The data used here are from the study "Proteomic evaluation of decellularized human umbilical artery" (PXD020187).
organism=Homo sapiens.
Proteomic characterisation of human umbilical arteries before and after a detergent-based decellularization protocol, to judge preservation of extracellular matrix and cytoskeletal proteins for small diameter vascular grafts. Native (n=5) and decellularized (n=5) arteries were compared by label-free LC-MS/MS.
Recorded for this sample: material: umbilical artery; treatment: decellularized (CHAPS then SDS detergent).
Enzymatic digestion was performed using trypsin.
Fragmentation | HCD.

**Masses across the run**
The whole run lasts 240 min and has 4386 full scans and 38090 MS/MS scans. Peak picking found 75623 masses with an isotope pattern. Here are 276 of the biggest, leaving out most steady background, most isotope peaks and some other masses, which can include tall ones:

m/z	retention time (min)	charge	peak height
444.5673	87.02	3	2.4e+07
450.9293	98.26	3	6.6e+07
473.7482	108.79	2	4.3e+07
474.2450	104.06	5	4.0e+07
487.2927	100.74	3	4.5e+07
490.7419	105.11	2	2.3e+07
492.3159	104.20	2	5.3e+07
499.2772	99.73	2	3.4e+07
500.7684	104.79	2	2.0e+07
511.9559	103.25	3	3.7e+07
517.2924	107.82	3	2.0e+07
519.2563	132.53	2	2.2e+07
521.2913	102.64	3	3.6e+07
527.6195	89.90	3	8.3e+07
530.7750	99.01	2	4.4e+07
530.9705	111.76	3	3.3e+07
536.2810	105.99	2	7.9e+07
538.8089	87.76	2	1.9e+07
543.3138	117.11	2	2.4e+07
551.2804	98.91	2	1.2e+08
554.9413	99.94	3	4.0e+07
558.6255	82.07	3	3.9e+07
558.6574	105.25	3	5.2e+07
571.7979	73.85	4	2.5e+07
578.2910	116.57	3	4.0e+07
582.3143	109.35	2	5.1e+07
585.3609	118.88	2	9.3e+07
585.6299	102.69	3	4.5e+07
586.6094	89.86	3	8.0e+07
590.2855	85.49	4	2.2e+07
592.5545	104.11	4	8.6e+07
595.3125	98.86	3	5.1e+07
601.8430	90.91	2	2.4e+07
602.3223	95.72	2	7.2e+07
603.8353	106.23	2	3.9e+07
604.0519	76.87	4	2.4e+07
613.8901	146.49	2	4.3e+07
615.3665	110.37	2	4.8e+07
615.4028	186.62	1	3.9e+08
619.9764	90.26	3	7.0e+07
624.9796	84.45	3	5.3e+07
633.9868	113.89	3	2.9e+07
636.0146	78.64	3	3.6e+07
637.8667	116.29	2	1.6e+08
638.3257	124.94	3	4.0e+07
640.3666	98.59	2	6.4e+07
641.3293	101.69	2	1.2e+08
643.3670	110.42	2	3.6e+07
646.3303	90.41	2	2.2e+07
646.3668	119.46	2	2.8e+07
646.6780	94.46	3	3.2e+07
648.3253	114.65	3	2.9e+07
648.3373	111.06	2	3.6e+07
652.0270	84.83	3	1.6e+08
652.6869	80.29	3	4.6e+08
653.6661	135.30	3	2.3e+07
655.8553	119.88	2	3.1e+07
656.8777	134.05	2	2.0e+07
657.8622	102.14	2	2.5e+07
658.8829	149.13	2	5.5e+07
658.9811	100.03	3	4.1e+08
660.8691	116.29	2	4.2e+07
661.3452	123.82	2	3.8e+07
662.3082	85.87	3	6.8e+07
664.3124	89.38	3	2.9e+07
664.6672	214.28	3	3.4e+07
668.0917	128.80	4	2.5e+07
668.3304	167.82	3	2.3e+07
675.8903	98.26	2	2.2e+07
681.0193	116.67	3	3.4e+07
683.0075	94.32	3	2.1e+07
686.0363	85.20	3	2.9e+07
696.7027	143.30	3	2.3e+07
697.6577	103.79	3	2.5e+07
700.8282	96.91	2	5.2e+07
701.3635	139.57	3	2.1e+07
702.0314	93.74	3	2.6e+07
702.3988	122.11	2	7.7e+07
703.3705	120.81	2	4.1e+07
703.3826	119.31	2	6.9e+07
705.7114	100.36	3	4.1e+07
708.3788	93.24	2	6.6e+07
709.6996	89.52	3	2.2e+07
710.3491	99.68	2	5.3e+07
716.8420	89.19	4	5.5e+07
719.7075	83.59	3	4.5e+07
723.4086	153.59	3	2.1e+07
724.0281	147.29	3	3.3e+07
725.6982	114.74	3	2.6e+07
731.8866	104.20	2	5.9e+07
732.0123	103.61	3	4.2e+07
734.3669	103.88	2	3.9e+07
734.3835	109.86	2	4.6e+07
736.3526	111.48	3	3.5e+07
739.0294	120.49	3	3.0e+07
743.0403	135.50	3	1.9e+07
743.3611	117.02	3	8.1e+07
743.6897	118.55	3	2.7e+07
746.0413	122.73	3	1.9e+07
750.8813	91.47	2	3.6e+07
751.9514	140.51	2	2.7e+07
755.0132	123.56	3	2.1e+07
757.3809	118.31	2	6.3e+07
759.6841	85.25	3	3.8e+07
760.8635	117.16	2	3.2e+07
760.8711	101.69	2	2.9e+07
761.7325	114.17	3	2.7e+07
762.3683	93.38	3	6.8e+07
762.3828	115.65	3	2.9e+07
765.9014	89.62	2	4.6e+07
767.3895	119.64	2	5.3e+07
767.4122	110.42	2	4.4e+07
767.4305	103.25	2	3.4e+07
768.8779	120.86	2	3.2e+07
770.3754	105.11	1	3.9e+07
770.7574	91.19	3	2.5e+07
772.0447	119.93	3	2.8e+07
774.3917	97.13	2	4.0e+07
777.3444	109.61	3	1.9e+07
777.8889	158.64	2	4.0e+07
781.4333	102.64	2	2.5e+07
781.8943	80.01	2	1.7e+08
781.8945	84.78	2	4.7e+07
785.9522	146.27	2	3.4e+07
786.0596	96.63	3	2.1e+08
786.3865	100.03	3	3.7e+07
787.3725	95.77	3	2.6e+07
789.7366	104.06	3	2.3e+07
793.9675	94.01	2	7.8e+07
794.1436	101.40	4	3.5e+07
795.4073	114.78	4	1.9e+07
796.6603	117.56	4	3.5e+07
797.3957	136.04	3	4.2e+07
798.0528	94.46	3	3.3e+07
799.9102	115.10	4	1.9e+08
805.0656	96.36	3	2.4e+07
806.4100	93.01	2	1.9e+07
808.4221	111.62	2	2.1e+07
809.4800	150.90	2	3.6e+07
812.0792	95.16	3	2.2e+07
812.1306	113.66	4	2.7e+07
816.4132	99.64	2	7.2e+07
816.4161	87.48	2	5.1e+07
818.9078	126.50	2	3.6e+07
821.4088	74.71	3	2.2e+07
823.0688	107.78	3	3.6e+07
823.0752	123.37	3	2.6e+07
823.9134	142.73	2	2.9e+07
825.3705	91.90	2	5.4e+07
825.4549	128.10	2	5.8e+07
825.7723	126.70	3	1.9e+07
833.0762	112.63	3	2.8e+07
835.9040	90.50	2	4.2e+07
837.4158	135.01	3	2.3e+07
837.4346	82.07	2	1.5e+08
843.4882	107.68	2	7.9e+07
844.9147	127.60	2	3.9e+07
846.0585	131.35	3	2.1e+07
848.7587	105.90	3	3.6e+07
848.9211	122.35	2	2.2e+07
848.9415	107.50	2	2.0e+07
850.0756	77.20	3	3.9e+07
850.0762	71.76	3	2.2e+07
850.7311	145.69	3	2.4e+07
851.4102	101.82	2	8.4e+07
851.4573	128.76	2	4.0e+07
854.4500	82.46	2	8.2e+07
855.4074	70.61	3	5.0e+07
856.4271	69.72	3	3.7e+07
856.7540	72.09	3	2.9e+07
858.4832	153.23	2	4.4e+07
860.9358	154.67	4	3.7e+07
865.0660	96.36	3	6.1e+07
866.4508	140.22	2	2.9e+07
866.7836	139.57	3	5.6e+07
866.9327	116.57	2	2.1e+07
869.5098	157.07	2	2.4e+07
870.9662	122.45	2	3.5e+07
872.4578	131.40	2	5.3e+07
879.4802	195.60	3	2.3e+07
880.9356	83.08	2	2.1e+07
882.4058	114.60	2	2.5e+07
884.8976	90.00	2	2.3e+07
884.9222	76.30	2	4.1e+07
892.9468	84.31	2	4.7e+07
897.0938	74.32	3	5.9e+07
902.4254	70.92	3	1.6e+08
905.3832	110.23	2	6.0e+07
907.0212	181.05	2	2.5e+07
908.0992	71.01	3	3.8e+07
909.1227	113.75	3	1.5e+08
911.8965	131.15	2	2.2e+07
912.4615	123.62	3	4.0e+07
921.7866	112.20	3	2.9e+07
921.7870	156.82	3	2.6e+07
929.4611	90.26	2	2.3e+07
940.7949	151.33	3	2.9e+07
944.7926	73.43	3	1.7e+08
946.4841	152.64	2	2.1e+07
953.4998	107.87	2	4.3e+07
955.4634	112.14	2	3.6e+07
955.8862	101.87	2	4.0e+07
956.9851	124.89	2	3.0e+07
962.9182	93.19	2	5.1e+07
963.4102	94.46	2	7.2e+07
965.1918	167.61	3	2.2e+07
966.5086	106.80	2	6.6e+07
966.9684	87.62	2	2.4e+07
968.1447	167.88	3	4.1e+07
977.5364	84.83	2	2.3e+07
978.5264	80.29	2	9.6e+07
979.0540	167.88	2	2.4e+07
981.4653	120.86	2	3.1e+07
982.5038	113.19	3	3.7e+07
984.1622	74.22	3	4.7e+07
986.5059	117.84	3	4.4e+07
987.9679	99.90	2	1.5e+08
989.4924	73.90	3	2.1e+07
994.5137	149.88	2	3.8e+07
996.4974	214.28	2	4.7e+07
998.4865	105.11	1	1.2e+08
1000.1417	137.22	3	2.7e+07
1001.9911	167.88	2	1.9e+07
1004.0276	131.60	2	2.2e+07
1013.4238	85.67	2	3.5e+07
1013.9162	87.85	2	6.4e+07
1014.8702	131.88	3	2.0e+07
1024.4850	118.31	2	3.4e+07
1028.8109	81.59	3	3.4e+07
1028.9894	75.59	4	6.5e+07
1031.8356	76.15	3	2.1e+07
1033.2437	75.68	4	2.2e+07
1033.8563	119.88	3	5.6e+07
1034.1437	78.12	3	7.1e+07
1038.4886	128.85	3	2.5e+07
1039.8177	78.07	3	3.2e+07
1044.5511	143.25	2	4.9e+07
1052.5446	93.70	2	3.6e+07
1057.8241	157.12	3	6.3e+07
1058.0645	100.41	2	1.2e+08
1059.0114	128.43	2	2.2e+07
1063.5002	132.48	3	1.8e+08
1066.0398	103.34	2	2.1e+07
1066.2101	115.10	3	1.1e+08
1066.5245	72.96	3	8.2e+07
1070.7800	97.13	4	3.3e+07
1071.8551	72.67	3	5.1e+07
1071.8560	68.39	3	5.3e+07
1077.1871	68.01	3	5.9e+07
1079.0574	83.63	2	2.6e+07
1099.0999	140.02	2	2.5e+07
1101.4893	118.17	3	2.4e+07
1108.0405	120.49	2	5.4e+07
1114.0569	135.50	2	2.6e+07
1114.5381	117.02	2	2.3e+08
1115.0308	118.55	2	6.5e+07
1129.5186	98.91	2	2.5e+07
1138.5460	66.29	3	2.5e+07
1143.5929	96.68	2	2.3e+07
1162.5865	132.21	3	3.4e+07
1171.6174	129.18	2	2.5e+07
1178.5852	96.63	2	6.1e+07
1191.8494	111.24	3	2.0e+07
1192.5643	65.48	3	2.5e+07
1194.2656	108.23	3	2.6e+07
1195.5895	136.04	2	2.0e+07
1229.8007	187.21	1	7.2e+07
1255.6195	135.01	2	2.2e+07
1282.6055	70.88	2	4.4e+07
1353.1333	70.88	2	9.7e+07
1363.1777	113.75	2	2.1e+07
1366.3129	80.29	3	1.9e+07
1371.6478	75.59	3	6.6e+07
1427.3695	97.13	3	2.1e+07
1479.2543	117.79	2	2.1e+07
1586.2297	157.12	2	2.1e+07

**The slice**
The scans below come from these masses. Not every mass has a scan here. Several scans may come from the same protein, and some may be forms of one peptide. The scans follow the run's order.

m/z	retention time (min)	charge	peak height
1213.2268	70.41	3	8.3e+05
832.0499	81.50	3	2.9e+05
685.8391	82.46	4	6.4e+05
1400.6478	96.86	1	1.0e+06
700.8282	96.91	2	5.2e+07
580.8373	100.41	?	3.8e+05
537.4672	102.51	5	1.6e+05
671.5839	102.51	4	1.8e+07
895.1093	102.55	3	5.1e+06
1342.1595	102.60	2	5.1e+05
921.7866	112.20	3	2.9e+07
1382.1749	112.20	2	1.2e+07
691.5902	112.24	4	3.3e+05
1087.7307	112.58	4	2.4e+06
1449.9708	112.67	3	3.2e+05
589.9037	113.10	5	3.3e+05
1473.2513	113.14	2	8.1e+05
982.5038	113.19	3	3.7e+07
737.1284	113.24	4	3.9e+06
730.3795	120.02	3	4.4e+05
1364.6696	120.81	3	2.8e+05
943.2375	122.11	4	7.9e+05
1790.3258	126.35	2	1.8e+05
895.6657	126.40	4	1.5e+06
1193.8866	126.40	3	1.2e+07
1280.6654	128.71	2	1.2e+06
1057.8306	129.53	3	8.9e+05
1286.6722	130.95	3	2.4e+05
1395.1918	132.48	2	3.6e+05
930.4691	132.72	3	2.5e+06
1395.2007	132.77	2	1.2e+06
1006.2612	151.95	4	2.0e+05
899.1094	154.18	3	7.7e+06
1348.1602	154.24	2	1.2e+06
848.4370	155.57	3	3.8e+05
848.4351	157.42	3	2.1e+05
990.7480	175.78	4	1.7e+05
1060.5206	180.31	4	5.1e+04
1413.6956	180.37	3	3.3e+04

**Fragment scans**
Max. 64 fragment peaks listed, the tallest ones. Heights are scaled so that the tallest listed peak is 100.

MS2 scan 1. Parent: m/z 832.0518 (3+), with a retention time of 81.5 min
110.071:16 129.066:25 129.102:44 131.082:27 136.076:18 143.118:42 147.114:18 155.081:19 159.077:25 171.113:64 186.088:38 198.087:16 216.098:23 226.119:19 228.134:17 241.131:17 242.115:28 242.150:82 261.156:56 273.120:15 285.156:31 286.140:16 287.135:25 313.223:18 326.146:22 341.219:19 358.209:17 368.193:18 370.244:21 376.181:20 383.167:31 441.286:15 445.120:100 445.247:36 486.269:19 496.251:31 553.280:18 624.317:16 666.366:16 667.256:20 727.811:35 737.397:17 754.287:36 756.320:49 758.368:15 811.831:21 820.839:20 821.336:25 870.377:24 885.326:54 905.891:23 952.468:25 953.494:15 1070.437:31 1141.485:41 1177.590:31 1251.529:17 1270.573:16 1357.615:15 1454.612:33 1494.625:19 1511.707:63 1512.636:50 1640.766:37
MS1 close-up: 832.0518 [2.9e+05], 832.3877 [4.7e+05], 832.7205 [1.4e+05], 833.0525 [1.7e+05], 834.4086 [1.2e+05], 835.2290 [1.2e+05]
Explained peaks:
147.11,y1
261.16,y2
131.08,y2^2
376.18,y3
667.26,y5
754.29,y6
885.33,y7
1070.44,y8
1141.49,y9
1454.61,y12
727.81,y12^2
756.32,y13^2
820.84,y14^2
870.38,y15^2
905.89,y16^2
129.07,b2
186.09,b3
287.14,b4
129.10,y1-H2O
811.83,y14-H2O^2
326.15,b5-H2O
383.17,b6-H2O
496.25,b7-H2O
553.28,b8-H2O
666.37,b9-H2O
737.40,b10-H2O
143.12,int GL-CO
155.08,int GP
159.08,int GT
171.11,int GL
198.09,int GTG-H2O
216.10,int GTG
228.13,int GGL
242.12,int GPS
242.15,int GLA
273.12,int GTGG
285.16,int GGLG
286.14,int VEG
341.22,int GLGL
821.34,y14^2 13C
First choice: GAGTGGLGLAVEGPSEAK(cam)MSC(cam)MDNK
ID confidence: high

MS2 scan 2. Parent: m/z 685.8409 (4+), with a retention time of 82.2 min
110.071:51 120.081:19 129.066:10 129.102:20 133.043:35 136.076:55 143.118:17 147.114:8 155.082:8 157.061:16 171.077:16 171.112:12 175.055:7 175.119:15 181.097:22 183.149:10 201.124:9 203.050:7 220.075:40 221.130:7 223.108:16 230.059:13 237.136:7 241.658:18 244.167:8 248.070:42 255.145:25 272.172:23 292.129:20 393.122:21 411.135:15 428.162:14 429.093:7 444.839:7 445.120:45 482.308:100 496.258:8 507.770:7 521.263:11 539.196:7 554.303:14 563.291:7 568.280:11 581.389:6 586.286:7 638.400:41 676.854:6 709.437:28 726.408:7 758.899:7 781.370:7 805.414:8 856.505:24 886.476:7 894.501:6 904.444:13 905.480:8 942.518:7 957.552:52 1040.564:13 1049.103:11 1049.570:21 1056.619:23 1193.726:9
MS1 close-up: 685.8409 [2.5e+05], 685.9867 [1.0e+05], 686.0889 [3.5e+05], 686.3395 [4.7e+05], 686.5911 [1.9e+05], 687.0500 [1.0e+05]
Explained peaks:
175.12,y1
272.17,y2
482.31,y4
241.66,y4^2
638.40,y6
709.44,y7
856.51,y8
957.55,y9
1056.62,y10
248.07,b2
411.14,b3
539.20,b4
255.15,y2-NH3
230.06,b2-H2O
393.12,b3-H2O
133.04,a1
220.08,a2
129.07,int AG
201.12,int TV
237.14,int VH
292.13,int YQ
110.07,immonium H
120.08,immonium F
136.08,immonium Y
First choice: C(cam)SYQPTMEGVH(cam)TVHVTFAGVPIPR
ID confidence: very low
Also possible: C(cam)SYQPTMEGVHTVH(cam)VTFAGVPIPR, very low; C(cam)SYQPTM(cam)EGVHTVHVTFAGVPIPR, very low; C(cam)SYQPTME(cam)GVHTVHVTFAGVPIPR, very low
The fragments leave the site open.

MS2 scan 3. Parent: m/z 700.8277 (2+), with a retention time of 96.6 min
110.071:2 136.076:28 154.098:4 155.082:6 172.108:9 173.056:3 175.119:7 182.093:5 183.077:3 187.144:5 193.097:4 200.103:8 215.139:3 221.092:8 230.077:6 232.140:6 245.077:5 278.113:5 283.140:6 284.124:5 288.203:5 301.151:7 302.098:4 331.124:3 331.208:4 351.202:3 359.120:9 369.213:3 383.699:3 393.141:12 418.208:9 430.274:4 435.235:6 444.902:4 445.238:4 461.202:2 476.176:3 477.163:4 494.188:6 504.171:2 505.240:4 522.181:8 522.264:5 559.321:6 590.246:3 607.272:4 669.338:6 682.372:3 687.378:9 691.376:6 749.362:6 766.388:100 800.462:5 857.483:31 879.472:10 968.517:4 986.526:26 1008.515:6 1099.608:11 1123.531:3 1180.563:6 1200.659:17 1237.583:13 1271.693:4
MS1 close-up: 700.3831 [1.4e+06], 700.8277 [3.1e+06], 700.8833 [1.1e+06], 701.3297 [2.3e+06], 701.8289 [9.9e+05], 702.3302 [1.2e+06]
Explained peaks:
175.12,y1
435.24,y3
522.26,y4
669.34,y5
766.39,y6
383.70,y6^2
879.47,y7
1008.52,y8
1123.53,y9
1180.56,y10
1237.58,y11
221.09,b2
278.11,b3
393.14,b4
522.18,b5
418.21,y3-NH3
505.24,y4-NH3
749.36,y6-NH3
504.17,b5-H2O
193.10,a2
494.19,a5
173.06,int GD
230.08,int GGD
245.08,int DE
302.10,int GDE
359.12,int GGDE
445.24,int IPFS
136.08,immonium Y
First choice: YGGDEIPFSPYR
ID confidence: very high

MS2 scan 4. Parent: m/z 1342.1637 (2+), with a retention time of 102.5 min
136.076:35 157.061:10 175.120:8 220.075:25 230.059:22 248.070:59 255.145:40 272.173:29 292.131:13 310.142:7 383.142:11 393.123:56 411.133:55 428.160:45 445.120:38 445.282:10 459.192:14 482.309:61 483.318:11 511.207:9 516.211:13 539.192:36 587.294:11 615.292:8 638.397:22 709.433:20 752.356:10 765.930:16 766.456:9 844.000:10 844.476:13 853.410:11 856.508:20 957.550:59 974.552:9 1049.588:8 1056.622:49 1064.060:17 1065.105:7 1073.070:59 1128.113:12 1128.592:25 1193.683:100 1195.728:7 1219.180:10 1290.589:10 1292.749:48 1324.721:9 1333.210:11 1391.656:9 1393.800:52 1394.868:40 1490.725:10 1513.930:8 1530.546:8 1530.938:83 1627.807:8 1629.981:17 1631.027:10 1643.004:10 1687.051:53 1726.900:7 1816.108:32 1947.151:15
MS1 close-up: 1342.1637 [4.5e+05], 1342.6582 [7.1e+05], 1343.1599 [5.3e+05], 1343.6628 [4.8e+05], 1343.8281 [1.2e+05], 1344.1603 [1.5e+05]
Explained peaks:
175.12,y1
272.17,y2
482.31,y4
638.40,y6
709.43,y7
856.51,y8
957.55,y9
1056.62,y10
1193.68,y11
1292.75,y12
1393.80,y13
765.93,y14^2
1073.07,y20^2
248.07,b2
411.13,b3
539.19,b4
255.15,y2-NH3
1064.06,y20-H2O^2
1128.59,y21-NH3^2
230.06,b2-H2O
393.12,b3-H2O
220.08,a2
383.14,a3
292.13,int YQ
459.19,int PTME
516.21,int PTMEG
136.08,immonium Y
483.32,y4 13C
First choice: C(cam)SYQPTMEGVHTVHVTFAGVPIPR
ID confidence: very high

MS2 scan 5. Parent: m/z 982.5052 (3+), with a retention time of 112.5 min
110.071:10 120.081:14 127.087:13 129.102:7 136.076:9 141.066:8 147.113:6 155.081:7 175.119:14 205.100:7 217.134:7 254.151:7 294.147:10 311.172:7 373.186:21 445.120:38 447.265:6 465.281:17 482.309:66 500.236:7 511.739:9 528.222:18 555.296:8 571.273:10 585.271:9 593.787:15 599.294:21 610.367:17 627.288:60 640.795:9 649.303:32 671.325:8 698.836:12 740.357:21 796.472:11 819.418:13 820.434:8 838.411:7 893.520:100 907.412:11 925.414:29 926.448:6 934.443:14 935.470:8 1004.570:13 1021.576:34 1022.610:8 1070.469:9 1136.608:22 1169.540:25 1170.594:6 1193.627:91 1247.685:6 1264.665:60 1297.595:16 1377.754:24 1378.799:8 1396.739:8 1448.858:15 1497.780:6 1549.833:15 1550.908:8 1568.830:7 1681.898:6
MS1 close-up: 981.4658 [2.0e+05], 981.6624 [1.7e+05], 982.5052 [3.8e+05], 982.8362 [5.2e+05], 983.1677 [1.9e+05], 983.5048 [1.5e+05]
Explained peaks:
175.12,y1
482.31,y4
610.37,y5
796.47,y7
893.52,y8
447.27,y8^2
1021.58,y9
1136.61,y10
1193.63,y11
1264.67,y12
1377.75,y13
1549.83,y15
528.22,b5
627.29,b6
925.41,b9
511.74,b10^2
1169.54,b11
585.27,b11^2
1297.60,b12
649.30,b12^2
698.84,b13^2
465.28,y4-NH3
907.41,b9-H2O
640.80,b12-NH3^2
740.36,b14-H2O^2
599.29,a6
311.17,int VPN
373.19,int PFQ
671.33,int PNSPFQ
110.07,immonium H
120.08,immonium F
First choice: FGGEHVPNSPFQVTALAGDQPSVQPPLR
ID confidence: very high

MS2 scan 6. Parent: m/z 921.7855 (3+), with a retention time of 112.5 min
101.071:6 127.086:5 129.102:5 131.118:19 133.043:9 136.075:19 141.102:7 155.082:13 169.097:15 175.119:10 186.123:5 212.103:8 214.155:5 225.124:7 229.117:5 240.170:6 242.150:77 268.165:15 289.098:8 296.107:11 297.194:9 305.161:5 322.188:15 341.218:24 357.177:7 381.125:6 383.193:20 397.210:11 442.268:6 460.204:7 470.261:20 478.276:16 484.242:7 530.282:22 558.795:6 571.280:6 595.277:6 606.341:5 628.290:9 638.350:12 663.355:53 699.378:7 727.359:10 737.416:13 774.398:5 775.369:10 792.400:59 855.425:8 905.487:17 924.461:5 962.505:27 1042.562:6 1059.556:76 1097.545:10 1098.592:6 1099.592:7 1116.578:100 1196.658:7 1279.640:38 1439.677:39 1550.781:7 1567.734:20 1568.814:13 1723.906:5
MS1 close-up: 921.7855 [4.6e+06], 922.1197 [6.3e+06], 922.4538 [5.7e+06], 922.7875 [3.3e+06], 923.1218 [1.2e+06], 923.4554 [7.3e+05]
Explained peaks:
175.12,y1
322.19,y2
478.28,y4
606.34,y5
663.36,y6
792.40,y7
905.49,y8
962.51,y9
1059.56,y10
530.28,y10^2
1116.58,y11
558.80,y11^2
1279.64,y12
1439.68,y13
1567.73,y14
242.15,b2
341.22,b3
470.26,b4
638.35,b6
737.42,b7
1097.55,b11
305.16,y2-NH3
774.40,y7-H2O
775.37,y7-NH3
225.12,b2-NH3
214.16,a2
442.27,a4
127.09,int GP-CO
141.10,int PA-CO
155.08,int GP
169.10,int PA
212.10,int GPG
229.12,int VE
268.17,int PAV
289.10,int QC(cam)
357.18,int QVE
381.13,int C(cam)YG
383.19,int PAVD
397.21,int VEPA
484.24,int PAVDT
571.28,int PAVDTS
101.07,immonium Q
133.04,immonium C(cam)
136.08,immonium Y
First choice: LQVEPAVDTSGVQC(cam)YGPGIEGQGVFR
ID confidence: very high

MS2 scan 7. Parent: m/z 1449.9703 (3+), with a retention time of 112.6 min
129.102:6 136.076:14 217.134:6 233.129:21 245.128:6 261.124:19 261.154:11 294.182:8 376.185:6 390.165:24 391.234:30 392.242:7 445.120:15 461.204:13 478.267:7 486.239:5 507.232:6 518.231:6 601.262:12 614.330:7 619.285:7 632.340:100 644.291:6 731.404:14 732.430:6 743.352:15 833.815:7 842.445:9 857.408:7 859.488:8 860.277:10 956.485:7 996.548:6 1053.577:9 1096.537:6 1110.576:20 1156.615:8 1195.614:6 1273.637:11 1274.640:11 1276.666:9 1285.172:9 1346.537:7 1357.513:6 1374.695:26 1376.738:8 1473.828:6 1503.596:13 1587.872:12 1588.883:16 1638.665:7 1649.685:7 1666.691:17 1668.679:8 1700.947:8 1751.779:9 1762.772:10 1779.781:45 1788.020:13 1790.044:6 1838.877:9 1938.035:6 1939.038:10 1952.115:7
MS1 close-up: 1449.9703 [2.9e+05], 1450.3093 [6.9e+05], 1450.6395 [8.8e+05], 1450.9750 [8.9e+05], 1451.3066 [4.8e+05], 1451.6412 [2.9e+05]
Explained peaks:
294.18,y2
391.23,y3
478.27,y4
632.34,y6
731.40,y7
859.49,y8
996.55,y9
1053.58,y10
1110.58,y11
1273.64,y12
1374.70,y13
1700.95,y16
1285.17,y24^2
833.82,b15^2
129.10,y1-H2O
614.33,y6-H2O
842.45,y8-NH3
1276.67,y24-NH3^2
1357.51,b13-NH3
390.17,int PYE
461.20,int PYEA
486.24,int PGSPF
518.23,int PYEAG
619.29,int PYEAGT
136.08,immonium Y
392.24,y3 13C
1274.64,y12 13C
First choice: M(ox)SCMDNKDGSCSVEYIPYEAGTYSLNVTYGGHQVPGSPFK
ID confidence: low
Also possible: MSCM(ox)DNKDGSCSVEYIPYEAGTYSLNVTYGGHQVPGSPFK, low
The fragments leave the site open.

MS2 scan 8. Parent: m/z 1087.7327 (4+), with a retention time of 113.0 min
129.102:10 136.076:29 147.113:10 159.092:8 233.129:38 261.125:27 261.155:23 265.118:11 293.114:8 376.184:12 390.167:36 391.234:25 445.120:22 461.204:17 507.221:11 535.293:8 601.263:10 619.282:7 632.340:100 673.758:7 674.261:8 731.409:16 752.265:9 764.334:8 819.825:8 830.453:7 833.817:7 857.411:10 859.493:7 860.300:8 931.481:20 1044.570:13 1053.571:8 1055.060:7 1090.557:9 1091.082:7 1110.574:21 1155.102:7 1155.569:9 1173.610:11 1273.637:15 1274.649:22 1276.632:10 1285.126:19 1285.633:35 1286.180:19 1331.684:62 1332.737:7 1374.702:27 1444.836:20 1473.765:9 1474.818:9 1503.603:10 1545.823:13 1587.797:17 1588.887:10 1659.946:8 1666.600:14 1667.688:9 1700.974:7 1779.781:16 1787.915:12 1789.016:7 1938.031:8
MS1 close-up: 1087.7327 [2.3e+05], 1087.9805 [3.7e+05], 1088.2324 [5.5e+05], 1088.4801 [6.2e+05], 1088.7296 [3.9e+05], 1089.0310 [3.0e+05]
Explained peaks:
147.11,y1
391.23,y3
535.29,y5
632.34,y6
731.41,y7
859.49,y8
1053.57,y10
1110.57,y11
1273.64,y12
1374.70,y13
1473.77,y14
1587.80,y15
1787.92,y17
1055.06,y20^2
1090.56,y21^2
1155.10,y22^2
1285.13,y24^2
752.27,b14^2
1666.60,b15
833.82,b15^2
129.10,y1-H2O
1276.63,y24-NH3^2
1667.69,b31-H2O^2
390.17,int PYE
461.20,int PYEA
619.28,int PYEAGT
136.08,immonium Y
1274.65,y12 13C
1285.63,y24^2 13C
First choice: MSCM(ox)DNKDGSCSVEYIPYEAGTYSLNVTYGGHQVPGSPFK
ID confidence: low
Also possible: M(ox)SCMDNKDGSCSVEYIPYEAGTYSLNVTYGGHQVPGSPFK, low
The fragments leave the site open.

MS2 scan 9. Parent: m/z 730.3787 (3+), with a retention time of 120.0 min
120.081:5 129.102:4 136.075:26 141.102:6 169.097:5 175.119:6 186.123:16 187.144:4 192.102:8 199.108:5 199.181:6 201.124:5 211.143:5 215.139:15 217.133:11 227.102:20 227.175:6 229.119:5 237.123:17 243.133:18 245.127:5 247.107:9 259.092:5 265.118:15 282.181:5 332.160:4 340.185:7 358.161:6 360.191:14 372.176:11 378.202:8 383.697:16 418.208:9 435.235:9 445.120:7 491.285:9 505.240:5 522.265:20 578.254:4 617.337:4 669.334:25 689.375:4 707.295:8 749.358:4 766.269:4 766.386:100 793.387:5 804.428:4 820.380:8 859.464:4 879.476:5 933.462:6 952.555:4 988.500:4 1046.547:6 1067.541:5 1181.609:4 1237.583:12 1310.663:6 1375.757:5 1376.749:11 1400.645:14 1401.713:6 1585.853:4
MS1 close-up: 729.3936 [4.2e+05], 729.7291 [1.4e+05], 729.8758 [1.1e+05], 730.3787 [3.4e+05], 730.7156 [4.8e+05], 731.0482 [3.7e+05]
Against scan 3, this peptide measures about 788.47 Da heavier. Recurring here: scan 3's y1, y3, y4, y5, y6, y6^2, y7 and y11. Shifted by that mass: that scan's b4 to 1181.61 (b10 here), b5 to 1310.66 (b11 here).
Explained peaks:
175.12,y1
435.24,y3
522.27,y4
669.33,y5
766.39,y6
383.70,y6^2
879.48,y7
1237.58,y11
1400.65,y12
793.39,y13^2
265.12,b2
378.20,b3
491.29,b4
952.56,b7
1181.61,b10
1310.66,b11
418.21,y3-NH3
505.24,y4-NH3
749.36,y6-NH3
247.11,b2-H2O
360.19,b3-H2O
237.12,a2
187.14,int TI-CO
199.18,int IL-CO
211.14,int IP
215.14,int TI
217.13,int PF-CO
227.18,int IL
243.13,int EI
245.13,int PF
332.16,int PFS
340.19,int EIP
358.16,int DEI
120.08,immonium F
136.08,immonium Y
First choice: YTILIK(cam)YGGDEIPFSPYR
ID confidence: high

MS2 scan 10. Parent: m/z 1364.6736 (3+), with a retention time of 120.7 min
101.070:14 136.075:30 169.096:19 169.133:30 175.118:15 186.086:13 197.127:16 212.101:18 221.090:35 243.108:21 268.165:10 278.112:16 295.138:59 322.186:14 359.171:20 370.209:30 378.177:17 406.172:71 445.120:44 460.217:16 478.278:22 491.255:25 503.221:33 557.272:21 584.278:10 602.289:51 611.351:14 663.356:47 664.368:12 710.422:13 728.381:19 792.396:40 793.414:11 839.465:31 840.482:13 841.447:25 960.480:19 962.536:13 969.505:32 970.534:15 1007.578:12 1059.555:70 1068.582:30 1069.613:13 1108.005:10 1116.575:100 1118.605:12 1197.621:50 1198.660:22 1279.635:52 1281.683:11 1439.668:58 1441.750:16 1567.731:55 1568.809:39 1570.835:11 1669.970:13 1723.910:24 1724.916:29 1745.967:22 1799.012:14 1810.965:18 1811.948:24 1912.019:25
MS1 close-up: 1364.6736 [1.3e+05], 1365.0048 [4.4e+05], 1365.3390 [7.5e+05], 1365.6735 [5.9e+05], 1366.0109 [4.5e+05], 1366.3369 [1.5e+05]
Explained peaks:
175.12,y1
322.19,y2
478.28,y4
663.36,y6
792.40,y7
1059.56,y10
1116.58,y11
1279.64,y12
1439.67,y13
1567.73,y14
221.09,b2
278.11,b3
406.17,b4
503.22,b5
602.29,b6
584.28,b6-H2O
378.18,a4
169.10,int PA
169.13,int PV-CO
186.09,int GQ
197.13,int PV
212.10,int PN
243.11,int GGQ
268.17,int PAV
359.17,int PNF
370.21,int PSK(cam)
611.35,int PSK(cam)LQ
710.42,int PSK(cam)LQV
101.07,immonium Q
136.08,immonium Y
664.37,y6 13C
First choice: YGGQPVPNFPSK(cam)LQVEPAVDTSGVQC(cam)YGPGIEGQGVFR
ID confidence: very low

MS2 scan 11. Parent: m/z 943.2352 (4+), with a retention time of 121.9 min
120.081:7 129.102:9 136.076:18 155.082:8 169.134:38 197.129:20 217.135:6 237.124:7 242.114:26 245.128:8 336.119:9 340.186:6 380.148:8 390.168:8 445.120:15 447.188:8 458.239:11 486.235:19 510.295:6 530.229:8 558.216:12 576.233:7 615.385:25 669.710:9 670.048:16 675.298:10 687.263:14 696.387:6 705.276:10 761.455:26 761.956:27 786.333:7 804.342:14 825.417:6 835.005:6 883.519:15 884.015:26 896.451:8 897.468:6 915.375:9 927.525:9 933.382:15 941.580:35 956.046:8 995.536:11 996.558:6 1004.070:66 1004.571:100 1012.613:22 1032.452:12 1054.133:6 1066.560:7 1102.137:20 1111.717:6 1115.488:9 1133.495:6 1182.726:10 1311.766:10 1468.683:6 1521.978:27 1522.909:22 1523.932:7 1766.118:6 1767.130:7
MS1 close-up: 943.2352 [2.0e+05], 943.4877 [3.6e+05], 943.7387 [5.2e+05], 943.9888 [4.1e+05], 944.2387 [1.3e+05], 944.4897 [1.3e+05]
Explained peaks:
615.39,y5
941.58,y8
1012.61,y9
1182.73,y11
1311.77,y12
761.46,y14^2
883.52,y16^2
1004.07,y19^2
669.71,y19^3
1102.14,y21^2
576.23,b5
705.28,b6
804.34,b7
933.38,b8
1032.45,b9
1133.50,b10
129.10,y1-H2O
558.22,b5-H2O
687.26,b6-H2O
786.33,b7-H2O
915.38,b8-H2O
1115.49,b10-H2O
155.08,int GP
169.13,int VP-CO
197.13,int VP
217.14,int PF-CO
242.11,int PGS
245.13,int PF
336.12,int YDG
340.19,int PLE
380.15,int TYD
390.17,int PYE
447.19,int EGPY
486.24,int PGSPF
510.30,int PLEAV
120.08,immonium F
136.08,immonium Y
670.05,y19^3 13C
761.96,y14^2 13C
884.02,y16^2 13C
1004.57,y19^2 13C
First choice: EEGPYEVEVTYDGVPVPGSPFPLEAVAPTKPSK(cam)VK
ID confidence: moderate

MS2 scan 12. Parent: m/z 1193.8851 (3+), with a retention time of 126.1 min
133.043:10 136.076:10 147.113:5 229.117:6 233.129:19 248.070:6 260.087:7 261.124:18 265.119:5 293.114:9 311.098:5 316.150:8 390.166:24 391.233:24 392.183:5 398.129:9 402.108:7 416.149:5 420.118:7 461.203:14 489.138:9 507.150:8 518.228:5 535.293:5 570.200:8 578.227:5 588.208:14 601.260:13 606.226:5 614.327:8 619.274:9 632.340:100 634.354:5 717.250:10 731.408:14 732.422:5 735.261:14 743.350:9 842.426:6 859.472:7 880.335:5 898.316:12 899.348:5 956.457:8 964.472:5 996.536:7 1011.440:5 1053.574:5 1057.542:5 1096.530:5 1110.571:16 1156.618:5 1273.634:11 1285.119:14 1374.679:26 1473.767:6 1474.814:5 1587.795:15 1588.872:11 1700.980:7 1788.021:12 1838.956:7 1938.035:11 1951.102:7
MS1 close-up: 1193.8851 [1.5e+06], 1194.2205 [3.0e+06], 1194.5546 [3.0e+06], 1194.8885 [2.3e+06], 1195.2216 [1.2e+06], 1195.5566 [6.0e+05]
Explained peaks:
147.11,y1
391.23,y3
535.29,y5
632.34,y6
731.41,y7
859.47,y8
996.54,y9
1110.57,y11
1273.63,y12
1374.68,y13
1473.77,y14
1587.80,y15
1285.12,y24^2
260.09,b3
420.12,b4
507.15,b5
606.23,b6
735.26,b7
898.32,b8
614.33,y6-H2O
402.11,b4-H2O
489.14,b5-H2O
588.21,b6-H2O
717.25,b7-H2O
578.23,a6
229.12,int VE
233.13,int PY-CO
248.07,int SC(cam)
261.12,int PY
265.12,int TY
293.11,int EY
316.15,int SVE
390.17,int PYE
392.18,int VEY
461.20,int PYEA
518.23,int PYEAG
619.27,int PYEAGT
133.04,immonium C(cam)
136.08,immonium Y
732.42,y7 13C
First choice: DGSC(cam)SVEYIPYEAGTYSLNVTYGGHQVPGSPFK
ID confidence: very high

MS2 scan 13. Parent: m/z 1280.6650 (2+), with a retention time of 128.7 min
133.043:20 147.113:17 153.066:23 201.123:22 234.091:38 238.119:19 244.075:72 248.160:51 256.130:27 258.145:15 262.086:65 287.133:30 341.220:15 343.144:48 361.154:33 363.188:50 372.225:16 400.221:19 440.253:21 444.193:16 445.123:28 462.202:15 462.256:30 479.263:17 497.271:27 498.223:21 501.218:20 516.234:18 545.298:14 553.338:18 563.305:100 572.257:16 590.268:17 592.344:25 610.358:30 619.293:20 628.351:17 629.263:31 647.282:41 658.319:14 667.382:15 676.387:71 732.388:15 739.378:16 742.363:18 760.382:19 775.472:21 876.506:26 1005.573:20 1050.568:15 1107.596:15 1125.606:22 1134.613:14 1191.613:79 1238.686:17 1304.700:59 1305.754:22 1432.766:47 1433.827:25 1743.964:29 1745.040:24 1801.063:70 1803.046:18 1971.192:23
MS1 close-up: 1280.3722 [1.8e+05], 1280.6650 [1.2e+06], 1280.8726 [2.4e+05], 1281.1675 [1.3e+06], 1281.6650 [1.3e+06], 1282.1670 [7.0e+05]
Explained peaks:
147.11,y1
248.16,y2
363.19,y3
462.26,y4
563.31,y5
676.39,y6
775.47,y7
876.51,y8
1134.61,y10
1191.61,y11
1304.70,y12
1432.77,y13
1743.96,y16
262.09,b2
361.15,b3
462.20,b4
590.27,b6
647.28,b7
760.38,b8
545.30,y5-H2O
244.08,b2-H2O
343.14,b3-H2O
444.19,b4-H2O
501.22,b5-H2O
572.26,b6-H2O
629.26,b7-H2O
742.36,b8-H2O
133.04,a1
234.09,a2
619.29,a7
201.12,int TV
238.12,int GPT-H2O
256.13,int GPT
258.15,int VTG
287.13,int TGAG
440.25,int PTIQ
553.34,int PTIQI
610.36,int PTIQIG
First choice: C(cam)TVTGAGIGPTIQIGEETVITVDTK
ID confidence: very high

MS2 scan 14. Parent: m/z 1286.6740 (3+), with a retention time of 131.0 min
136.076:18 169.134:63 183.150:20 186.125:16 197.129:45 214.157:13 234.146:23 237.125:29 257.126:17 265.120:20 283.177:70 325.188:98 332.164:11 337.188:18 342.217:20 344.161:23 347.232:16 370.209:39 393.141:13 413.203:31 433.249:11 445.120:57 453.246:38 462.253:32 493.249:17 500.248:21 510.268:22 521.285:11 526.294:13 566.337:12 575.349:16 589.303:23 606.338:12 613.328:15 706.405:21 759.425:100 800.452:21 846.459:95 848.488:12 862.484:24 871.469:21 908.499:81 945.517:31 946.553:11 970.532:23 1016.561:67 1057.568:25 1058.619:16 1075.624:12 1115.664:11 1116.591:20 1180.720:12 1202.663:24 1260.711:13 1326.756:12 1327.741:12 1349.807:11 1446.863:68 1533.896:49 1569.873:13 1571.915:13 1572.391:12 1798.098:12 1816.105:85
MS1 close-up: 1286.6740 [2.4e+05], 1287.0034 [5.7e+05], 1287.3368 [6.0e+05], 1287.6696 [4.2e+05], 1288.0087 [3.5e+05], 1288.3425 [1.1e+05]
Explained peaks:
234.15,y2
347.23,y3
462.25,y4
575.35,y5
759.43,y7
846.46,y8
945.52,y9
1016.56,y10
1115.66,y11
1202.66,y12
908.50,y17^2
265.12,b2
589.30,b5
344.16,b3-H2O
237.13,a2
325.19,int PVQ
332.16,int SPF
370.21,int PK(cam)S
393.14,int YGGD
413.20,int PSLD
453.25,int PVQQ
510.27,int PVQQG
526.29,int PSLDL
566.34,int PVGVNV
613.33,int PSLDLS
136.08,immonium Y
First choice: YTPVQQGPVGVNVTYGGDPIPK(cam)SPFSVAVSPSLDLSK
ID confidence: very low

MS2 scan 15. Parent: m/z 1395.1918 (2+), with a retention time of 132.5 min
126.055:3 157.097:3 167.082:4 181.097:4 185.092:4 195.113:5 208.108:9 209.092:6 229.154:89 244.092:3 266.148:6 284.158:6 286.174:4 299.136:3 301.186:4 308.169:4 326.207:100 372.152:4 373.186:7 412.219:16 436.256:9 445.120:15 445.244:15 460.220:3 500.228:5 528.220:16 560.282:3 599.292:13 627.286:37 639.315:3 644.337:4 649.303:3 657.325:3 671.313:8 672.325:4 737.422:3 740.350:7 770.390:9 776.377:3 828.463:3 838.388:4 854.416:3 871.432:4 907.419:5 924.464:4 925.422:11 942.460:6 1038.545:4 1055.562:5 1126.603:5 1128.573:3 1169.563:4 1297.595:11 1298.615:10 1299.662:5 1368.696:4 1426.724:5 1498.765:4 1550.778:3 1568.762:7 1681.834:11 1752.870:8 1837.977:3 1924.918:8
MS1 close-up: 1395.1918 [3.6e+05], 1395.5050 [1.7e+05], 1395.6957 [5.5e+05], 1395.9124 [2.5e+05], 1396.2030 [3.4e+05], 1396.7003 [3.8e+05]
Against scan 5, the neutral mass is about 156.12 Da lighter. Shared peaks include that scan's b5, b6, b9 and b12.
Explained peaks:
229.15,y2
326.21,y3
737.42,y7
528.22,b5
627.29,b6
838.39,b8
925.42,b9
1297.60,b12
1568.76,b15
1681.83,b16
1752.87,b17
1924.92,b19
436.26,y4-H2O
740.35,b14-H2O^2
500.23,a5
599.29,a6
157.10,int SP-CO
167.08,int SP-H2O
185.09,int SP
195.11,int PP
244.09,int DQ
266.15,int PSV-H2O
284.16,int PSV
286.17,int TAL
299.14,int PNS
372.15,int AGDQ
373.19,int PFQ
412.22,int QPSV
460.22,int SPFQ
644.34,int PFQVTA
671.31,int PNSPFQ
672.33,int PNSPFQ 13C
1298.62,b12 13C
First choice: FGGEHVPNSPFQVTALAGDQPSVQPPL
ID confidence: very high

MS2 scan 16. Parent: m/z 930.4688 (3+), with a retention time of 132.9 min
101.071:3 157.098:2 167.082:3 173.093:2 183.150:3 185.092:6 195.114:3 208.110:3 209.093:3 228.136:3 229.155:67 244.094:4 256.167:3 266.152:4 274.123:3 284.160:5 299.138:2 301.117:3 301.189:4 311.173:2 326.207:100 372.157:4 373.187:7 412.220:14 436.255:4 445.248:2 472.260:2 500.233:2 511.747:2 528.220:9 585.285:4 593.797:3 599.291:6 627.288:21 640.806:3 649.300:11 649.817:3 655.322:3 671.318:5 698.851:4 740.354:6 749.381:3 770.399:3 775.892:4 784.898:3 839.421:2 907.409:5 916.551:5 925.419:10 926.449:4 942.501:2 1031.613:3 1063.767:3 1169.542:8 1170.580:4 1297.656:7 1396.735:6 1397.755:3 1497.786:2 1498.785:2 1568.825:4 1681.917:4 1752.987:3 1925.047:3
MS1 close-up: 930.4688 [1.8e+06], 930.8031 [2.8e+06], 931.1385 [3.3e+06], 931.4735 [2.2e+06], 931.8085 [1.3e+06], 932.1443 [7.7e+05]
Same neutral mass as scan 15, at another charge and at about the same time. Recurring here: that scan's b5, b6, b9, y2 and y3.
Explained peaks:
229.16,y2
326.21,y3
528.22,b5
627.29,b6
925.42,b9
511.75,b10^2
1169.54,b11
585.29,b11^2
649.30,b12^2
698.85,b13^2
749.38,b14^2
784.90,b15^2
436.26,y4-H2O
907.41,b9-H2O
640.81,b12-NH3^2
740.35,b14-H2O^2
775.89,b15-H2O^2
500.23,a5
599.29,a6
157.10,int SP-CO
167.08,int SP-H2O
173.09,int TA
185.09,int SP
195.11,int PP
228.14,int QV
244.09,int DQ
256.17,int ALA
266.15,int PSV-H2O
284.16,int PSV
299.14,int PNS
301.12,int GDQ
311.17,int VPN
372.16,int AGDQ
373.19,int PFQ
412.22,int QPSV
472.26,int PFQV
671.32,int PNSPFQ
101.07,immonium Q
First choice: FGGEHVPNSPFQVTALAGDQPSVQPPL
ID confidence: high

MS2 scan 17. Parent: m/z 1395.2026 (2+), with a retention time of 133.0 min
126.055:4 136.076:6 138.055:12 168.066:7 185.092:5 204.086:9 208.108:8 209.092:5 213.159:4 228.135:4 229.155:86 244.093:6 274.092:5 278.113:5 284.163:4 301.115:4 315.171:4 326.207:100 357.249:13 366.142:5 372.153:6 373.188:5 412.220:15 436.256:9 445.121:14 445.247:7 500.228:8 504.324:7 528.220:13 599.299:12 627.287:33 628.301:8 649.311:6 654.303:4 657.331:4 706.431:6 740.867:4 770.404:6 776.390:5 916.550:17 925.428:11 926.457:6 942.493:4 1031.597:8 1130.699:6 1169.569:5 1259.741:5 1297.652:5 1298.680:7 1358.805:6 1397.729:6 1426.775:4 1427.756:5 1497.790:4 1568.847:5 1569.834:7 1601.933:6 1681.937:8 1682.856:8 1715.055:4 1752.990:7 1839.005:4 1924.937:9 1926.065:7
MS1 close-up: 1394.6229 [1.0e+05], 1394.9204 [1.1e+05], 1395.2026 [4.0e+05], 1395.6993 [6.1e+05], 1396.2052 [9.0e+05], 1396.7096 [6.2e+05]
The same neutral mass as scan 16, in a different charge state and at about the same time. Recurring here: scan 16's b5, b6, b9, y2 and y3.
Explained peaks:
229.16,y2
326.21,y3
528.22,b5
627.29,b6
925.43,b9
1924.94,b19
436.26,y4-H2O
500.23,a5
599.30,a6
185.09,int SP
228.14,int QV
244.09,int DQ
284.16,int PSV
301.12,int GDQ
315.17,int SVQ
372.15,int AGDQ
373.19,int PFQ
412.22,int QPSV
628.30,b6 13C
First choice: FGGEHVPNSPFQVTALAGDQPSVQPPL
ID confidence: high

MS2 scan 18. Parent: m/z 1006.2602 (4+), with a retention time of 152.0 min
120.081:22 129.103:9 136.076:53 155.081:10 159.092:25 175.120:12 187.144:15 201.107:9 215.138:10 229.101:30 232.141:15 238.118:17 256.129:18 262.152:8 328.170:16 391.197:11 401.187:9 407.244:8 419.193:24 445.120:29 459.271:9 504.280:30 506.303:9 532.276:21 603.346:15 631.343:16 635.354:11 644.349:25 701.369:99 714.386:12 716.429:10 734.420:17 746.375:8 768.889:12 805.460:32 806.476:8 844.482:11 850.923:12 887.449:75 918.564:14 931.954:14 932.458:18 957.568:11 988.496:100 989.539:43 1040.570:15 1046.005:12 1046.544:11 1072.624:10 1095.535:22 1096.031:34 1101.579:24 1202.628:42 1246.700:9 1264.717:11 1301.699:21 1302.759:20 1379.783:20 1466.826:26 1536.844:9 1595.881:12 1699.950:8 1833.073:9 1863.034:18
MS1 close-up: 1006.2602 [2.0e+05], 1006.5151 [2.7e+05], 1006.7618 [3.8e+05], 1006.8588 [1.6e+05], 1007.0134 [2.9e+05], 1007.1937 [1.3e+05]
Explained peaks:
175.12,y1
232.14,y2
459.27,y4
644.35,y6
701.37,y7
887.45,y8
988.50,y9
1101.58,y10
1202.63,y11
1301.70,y12
1040.57,b10
768.89,b14^2
931.95,b16^2
1046.01,b18^2
1095.54,b19^2
155.08,int PG
187.14,int TI-CO
201.11,int PM-CO
215.14,int TI
229.10,int PM
238.12,int PGT-H2O
256.13,int PGT
328.17,int PMV
419.19,int PGTY
532.28,int PGTYI
631.34,int PGTYIV
120.08,immonium F
136.08,immonium Y
159.09,immonium W
932.46,b16^2 13C
1096.03,b19^2 13C
First choice: VKQKDLGDGVYGFEYYPMVPGTYIVTITWGGQNIGR
ID confidence: high

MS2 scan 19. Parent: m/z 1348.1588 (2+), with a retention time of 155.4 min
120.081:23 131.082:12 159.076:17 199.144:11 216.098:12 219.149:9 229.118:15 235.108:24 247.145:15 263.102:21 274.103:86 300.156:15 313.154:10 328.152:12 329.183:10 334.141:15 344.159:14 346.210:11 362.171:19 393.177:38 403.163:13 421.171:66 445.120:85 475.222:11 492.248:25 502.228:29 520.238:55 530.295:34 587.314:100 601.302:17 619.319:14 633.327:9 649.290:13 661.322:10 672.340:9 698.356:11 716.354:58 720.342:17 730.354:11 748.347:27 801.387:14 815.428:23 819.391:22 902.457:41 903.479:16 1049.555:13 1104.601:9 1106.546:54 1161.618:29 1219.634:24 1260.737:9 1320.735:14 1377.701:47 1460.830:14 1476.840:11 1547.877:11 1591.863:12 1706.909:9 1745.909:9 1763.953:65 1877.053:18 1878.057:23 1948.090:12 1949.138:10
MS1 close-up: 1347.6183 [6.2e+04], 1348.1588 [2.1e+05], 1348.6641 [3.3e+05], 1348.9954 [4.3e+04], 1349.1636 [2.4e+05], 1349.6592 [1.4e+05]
Explained peaks:
346.21,y3
530.30,y5
587.31,y6
716.35,y7
815.43,y8
902.46,y9
1106.55,y11
1219.63,y12
1377.70,y14
159.08,b2
274.10,b3
421.17,b4
520.24,b5
748.35,b7
819.39,b8
329.18,y3-NH3
698.36,y7-H2O
403.16,b4-H2O
502.23,b5-H2O
601.30,b6-H2O
801.39,b8-H2O
131.08,a2
393.18,a4
492.25,a5
199.14,int VV
216.10,int SQ
219.15,int FV-CO
229.12,int VE
235.11,int FS
247.15,int FV
263.10,int DF
300.16,int VEA
313.15,int PSQ
334.14,int ADF
362.17,int DFV
120.08,immonium F
First choice: SADFVVEAIGDDVGTLGFSVEGPSQAK
ID confidence: very high

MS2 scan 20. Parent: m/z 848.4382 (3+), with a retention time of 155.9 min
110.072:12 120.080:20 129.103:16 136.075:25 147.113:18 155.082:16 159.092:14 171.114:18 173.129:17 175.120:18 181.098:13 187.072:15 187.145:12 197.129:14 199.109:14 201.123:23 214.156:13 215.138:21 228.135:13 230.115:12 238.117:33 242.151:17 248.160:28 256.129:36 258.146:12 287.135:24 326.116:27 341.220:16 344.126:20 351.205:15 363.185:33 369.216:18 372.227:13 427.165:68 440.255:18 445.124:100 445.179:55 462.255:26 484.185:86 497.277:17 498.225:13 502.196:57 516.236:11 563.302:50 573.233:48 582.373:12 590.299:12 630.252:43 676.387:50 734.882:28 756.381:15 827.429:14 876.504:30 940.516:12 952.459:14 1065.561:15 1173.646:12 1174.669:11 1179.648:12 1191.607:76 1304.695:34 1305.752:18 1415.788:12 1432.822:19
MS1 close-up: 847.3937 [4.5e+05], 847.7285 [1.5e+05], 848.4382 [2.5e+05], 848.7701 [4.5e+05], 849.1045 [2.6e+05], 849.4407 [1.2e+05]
Compared with scan 13, the neutral mass is about 17.02 Da lighter. The peaks in common include scan 13's y2, y3, y4, y5, y6, y8, y11 and y12. Moved by the same mass: scan 13's b3 to 344.13, b4 to 445.18, b6 to 573.23, b7 to 630.25.
Explained peaks:
147.11,y1
248.16,y2
363.19,y3
462.26,y4
563.30,y5
676.39,y6
876.50,y8
1191.61,y11
1304.70,y12
344.13,b3
445.18,b4
502.20,b5
573.23,b6
630.25,b7
129.10,y1-H2O
326.12,b3-H2O
427.17,b4-H2O
484.19,b5-H2O
155.08,int GP
171.11,int GI
173.13,int TV-CO
181.10,int PT-H2O
187.07,int GE
187.15,int TI-CO
197.13,int TI-H2O
199.11,int PT
201.12,int TV
214.16,int IQ-CO
215.14,int TI
228.14,int GIG
230.12,int TGA
238.12,int GPT-H2O
242.15,int IQ
256.13,int GPT
258.15,int VTG
287.14,int TGAG
369.22,int IGPT
440.26,int PTIQ
First choice: C(pyrocam)TVTGAGIGPTIQIGEETVITVDTK
ID confidence: moderate

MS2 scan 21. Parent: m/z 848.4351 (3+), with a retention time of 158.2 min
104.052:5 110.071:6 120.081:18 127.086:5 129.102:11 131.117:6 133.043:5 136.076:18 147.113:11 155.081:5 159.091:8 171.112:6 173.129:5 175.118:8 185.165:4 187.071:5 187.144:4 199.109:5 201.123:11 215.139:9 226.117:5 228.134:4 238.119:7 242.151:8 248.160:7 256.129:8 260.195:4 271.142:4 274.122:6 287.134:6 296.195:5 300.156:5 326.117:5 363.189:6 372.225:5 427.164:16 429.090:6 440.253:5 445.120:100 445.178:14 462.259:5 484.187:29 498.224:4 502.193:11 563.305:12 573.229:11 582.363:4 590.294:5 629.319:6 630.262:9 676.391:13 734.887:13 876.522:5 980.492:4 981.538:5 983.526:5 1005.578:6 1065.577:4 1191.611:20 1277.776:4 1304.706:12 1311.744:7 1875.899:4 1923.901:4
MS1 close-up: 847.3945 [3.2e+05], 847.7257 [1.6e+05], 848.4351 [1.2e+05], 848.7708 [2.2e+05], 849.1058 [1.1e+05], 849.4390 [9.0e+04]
Against scan 13, this peptide measures about 17.03 Da lighter. The peaks in common include that scan's y2, y3, y4, y5, y6, y8, y11 and y12. Moved by the same mass: that scan's b4 to 445.18, b6 to 573.23, b7 to 630.26.
Explained peaks:
147.11,y1
248.16,y2
363.19,y3
462.26,y4
563.31,y5
676.39,y6
876.52,y8
1191.61,y11
1304.71,y12
445.18,b4
502.19,b5
573.23,b6
630.26,b7
129.10,y1-H2O
326.12,b3-H2O
427.16,b4-H2O
484.19,b5-H2O
228.13,int GIG
238.12,int GPT-H2O
242.15,int AGI
256.13,int GPT
287.13,int TGAG
300.16,int IGE
440.25,int PTIQ
First choice: C(pyrocam)TVTGAGIGPTIQIGEETVITVDTK
ID confidence: moderate

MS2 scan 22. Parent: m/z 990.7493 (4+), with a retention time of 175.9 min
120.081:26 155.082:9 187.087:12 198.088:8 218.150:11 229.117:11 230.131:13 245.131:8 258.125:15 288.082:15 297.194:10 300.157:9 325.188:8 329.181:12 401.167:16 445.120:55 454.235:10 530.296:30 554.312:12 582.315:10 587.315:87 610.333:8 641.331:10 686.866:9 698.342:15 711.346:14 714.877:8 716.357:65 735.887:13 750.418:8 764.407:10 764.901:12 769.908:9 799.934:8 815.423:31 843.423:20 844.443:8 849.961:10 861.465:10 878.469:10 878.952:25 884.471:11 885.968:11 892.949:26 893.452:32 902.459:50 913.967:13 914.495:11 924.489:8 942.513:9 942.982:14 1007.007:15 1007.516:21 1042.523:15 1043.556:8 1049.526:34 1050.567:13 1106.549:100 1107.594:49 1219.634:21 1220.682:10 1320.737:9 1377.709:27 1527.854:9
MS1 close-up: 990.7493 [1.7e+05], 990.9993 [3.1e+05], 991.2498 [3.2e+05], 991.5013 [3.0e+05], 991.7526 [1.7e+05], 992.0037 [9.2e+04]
Relative to scan 19, this peptide measures about 1264.67 Da heavier. Shared peaks include scan 19's y5, y6, y7, y8, y9, y11, y12 and y14.
Explained peaks:
218.15,y2
530.30,y5
587.32,y6
716.36,y7
815.42,y8
902.46,y9
1049.53,y10
1106.55,y11
1219.63,y12
1377.71,y14
258.13,b2
582.32,b6
711.35,b7
843.42,b17^2
892.95,b18^2
1007.01,b20^2
1042.52,b21^2
329.18,y3-NH3
698.34,y7-H2O
230.13,a2
554.31,a6
155.08,int GP
229.12,int VE
288.08,int GDD
300.16,int GLE
325.19,int GPGL
401.17,int IGDD
454.24,int PGLEG
120.08,immonium F
893.45,b18^2 13C
1007.52,b20^2 13C
First choice: AWGPGLEGGVVGK(cam)SADFVVEAIGDDVGTLGFSVEGPSQAK
ID confidence: moderate

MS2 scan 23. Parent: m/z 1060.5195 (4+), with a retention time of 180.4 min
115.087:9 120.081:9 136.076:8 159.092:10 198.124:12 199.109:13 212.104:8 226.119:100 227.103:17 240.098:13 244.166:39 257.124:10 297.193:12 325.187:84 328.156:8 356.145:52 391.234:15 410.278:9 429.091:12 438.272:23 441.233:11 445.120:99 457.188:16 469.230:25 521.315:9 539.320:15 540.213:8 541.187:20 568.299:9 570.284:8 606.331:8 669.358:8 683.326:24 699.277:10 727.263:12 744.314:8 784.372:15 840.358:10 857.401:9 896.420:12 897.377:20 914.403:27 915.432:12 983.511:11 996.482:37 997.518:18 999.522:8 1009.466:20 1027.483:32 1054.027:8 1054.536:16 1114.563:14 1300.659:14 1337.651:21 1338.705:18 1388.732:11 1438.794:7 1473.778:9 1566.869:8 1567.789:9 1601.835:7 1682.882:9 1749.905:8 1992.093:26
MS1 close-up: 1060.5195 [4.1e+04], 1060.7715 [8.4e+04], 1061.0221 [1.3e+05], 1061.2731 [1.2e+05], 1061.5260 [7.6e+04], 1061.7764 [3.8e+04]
Explained peaks:
244.17,y2
391.23,y3
606.33,y5
983.51,y8
1114.56,y9
1300.66,y11
996.48,y17^2
1337.65,y23^2
257.12,b2
328.16,b3
744.31,b6
857.40,b7
914.40,b8
1027.48,b9
1682.88,y30-H2O^2
240.10,b2-NH3
540.21,b5-H2O
541.19,b5-NH3
727.26,b6-NH3
840.36,b7-NH3
897.38,b8-NH3
1009.47,b9-H2O
325.19,int PQV
356.15,int PEE
438.27,int IPQV
441.23,int ITPE
457.19,int TPEE
469.23,int PEEI
539.32,int PQVIT
568.30,int PEEIV
683.33,int PEEIVD
120.08,immonium F
136.08,immonium Y
159.09,immonium W
First choice: QQADDWLGIPQVITPEEIVDPNVDEHSVMTYLSQFPK
ID confidence: high

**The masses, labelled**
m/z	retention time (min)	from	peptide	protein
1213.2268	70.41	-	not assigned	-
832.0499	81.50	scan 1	GAGTGGLGLAVEGPSEAK(cam)MSC(cam)MDNK	FLNA
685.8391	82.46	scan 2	C(cam)SYQPTMEGVH(cam)TVHVTFAGVPIPR (only a guess)	FLNA, if the peptide is right
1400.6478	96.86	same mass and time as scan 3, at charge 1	YGGDEIPFSPYR	FLNA
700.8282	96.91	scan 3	YGGDEIPFSPYR	FLNA
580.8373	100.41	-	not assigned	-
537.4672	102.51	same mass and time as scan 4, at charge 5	C(cam)SYQPTMEGVHTVHVTFAGVPIPR	FLNA
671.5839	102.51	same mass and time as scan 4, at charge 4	C(cam)SYQPTMEGVHTVHVTFAGVPIPR	FLNA
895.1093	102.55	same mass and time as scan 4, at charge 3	C(cam)SYQPTMEGVHTVHVTFAGVPIPR	FLNA
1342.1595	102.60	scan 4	C(cam)SYQPTMEGVHTVHVTFAGVPIPR	FLNA
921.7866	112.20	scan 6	LQVEPAVDTSGVQC(cam)YGPGIEGQGVFR	FLNA
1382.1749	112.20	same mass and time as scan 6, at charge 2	LQVEPAVDTSGVQC(cam)YGPGIEGQGVFR	FLNA
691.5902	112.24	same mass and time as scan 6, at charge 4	LQVEPAVDTSGVQC(cam)YGPGIEGQGVFR	FLNA
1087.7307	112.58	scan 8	MSCM(ox)DNKDGSCSVEYIPYEAGTYSLNVTYGGHQVPGSPFK (site uncertain)	FLNA
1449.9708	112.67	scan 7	M(ox)SCMDNKDGSCSVEYIPYEAGTYSLNVTYGGHQVPGSPFK (site uncertain)	FLNA
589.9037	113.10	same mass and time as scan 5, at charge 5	FGGEHVPNSPFQVTALAGDQPSVQPPLR	FLNA
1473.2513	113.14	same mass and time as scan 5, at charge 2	FGGEHVPNSPFQVTALAGDQPSVQPPLR	FLNA
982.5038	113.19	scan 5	FGGEHVPNSPFQVTALAGDQPSVQPPLR	FLNA
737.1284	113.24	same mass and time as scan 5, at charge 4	FGGEHVPNSPFQVTALAGDQPSVQPPLR	FLNA
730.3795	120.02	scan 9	YTILIK(cam)YGGDEIPFSPYR	FLNA
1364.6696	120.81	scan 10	YGGQPVPNFPSK(cam)LQVEPAVDTSGVQC(cam)YGPGIEGQGVFR (only a guess)	FLNA, if the peptide is right
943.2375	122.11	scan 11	EEGPYEVEVTYDGVPVPGSPFPLEAVAPTKPSK(cam)VK (uncertain)	FLNA, if the peptide is right
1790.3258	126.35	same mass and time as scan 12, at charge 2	DGSC(cam)SVEYIPYEAGTYSLNVTYGGHQVPGSPFK	FLNA
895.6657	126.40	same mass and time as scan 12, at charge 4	DGSC(cam)SVEYIPYEAGTYSLNVTYGGHQVPGSPFK	FLNA
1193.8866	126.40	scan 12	DGSC(cam)SVEYIPYEAGTYSLNVTYGGHQVPGSPFK	FLNA
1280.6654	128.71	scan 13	C(cam)TVTGAGIGPTIQIGEETVITVDTK	a variant or close relative of FLNA
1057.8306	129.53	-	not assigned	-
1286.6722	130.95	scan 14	YTPVQQGPVGVNVTYGGDPIPK(cam)SPFSVAVSPSLDLSK (only a guess)	FLNA, if the peptide is right
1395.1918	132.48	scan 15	FGGEHVPNSPFQVTALAGDQPSVQPPL	FLNA
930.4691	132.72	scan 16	FGGEHVPNSPFQVTALAGDQPSVQPPL	FLNA
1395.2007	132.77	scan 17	FGGEHVPNSPFQVTALAGDQPSVQPPL	FLNA
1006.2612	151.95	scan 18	VKQKDLGDGVYGFEYYPMVPGTYIVTITWGGQNIGR	FLNA
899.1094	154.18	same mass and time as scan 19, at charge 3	SADFVVEAIGDDVGTLGFSVEGPSQAK	FLNA
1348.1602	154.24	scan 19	SADFVVEAIGDDVGTLGFSVEGPSQAK	FLNA
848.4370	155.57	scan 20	C(pyrocam)TVTGAGIGPTIQIGEETVITVDTK (uncertain)	a variant or close relative of FLNA, if the peptide is right
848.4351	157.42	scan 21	C(pyrocam)TVTGAGIGPTIQIGEETVITVDTK (uncertain)	a variant or close relative of FLNA, if the peptide is right
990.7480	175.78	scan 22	AWGPGLEGGVVGK(cam)SADFVVEAIGDDVGTLGFSVEGPSQAK (uncertain)	FLNA, if the peptide is right
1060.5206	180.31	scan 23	QQADDWLGIPQVITPEEIVDPNVDEHSVMTYLSQFPK	FLNA
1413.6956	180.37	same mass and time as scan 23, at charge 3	QQADDWLGIPQVITPEEIVDPNVDEHSVMTYLSQFPK	FLNA

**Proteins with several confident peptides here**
- Scans 1, 3, 4, 5, 6, 7, 8, 9, 12, 13, 15, 16, 17, 18, 19 and 23: 13 peptides of Filamin-A (FLNA, P21333) or of its close relatives. Scans 2, 10, 11, 14, 20, 21 and 22 may belong here too.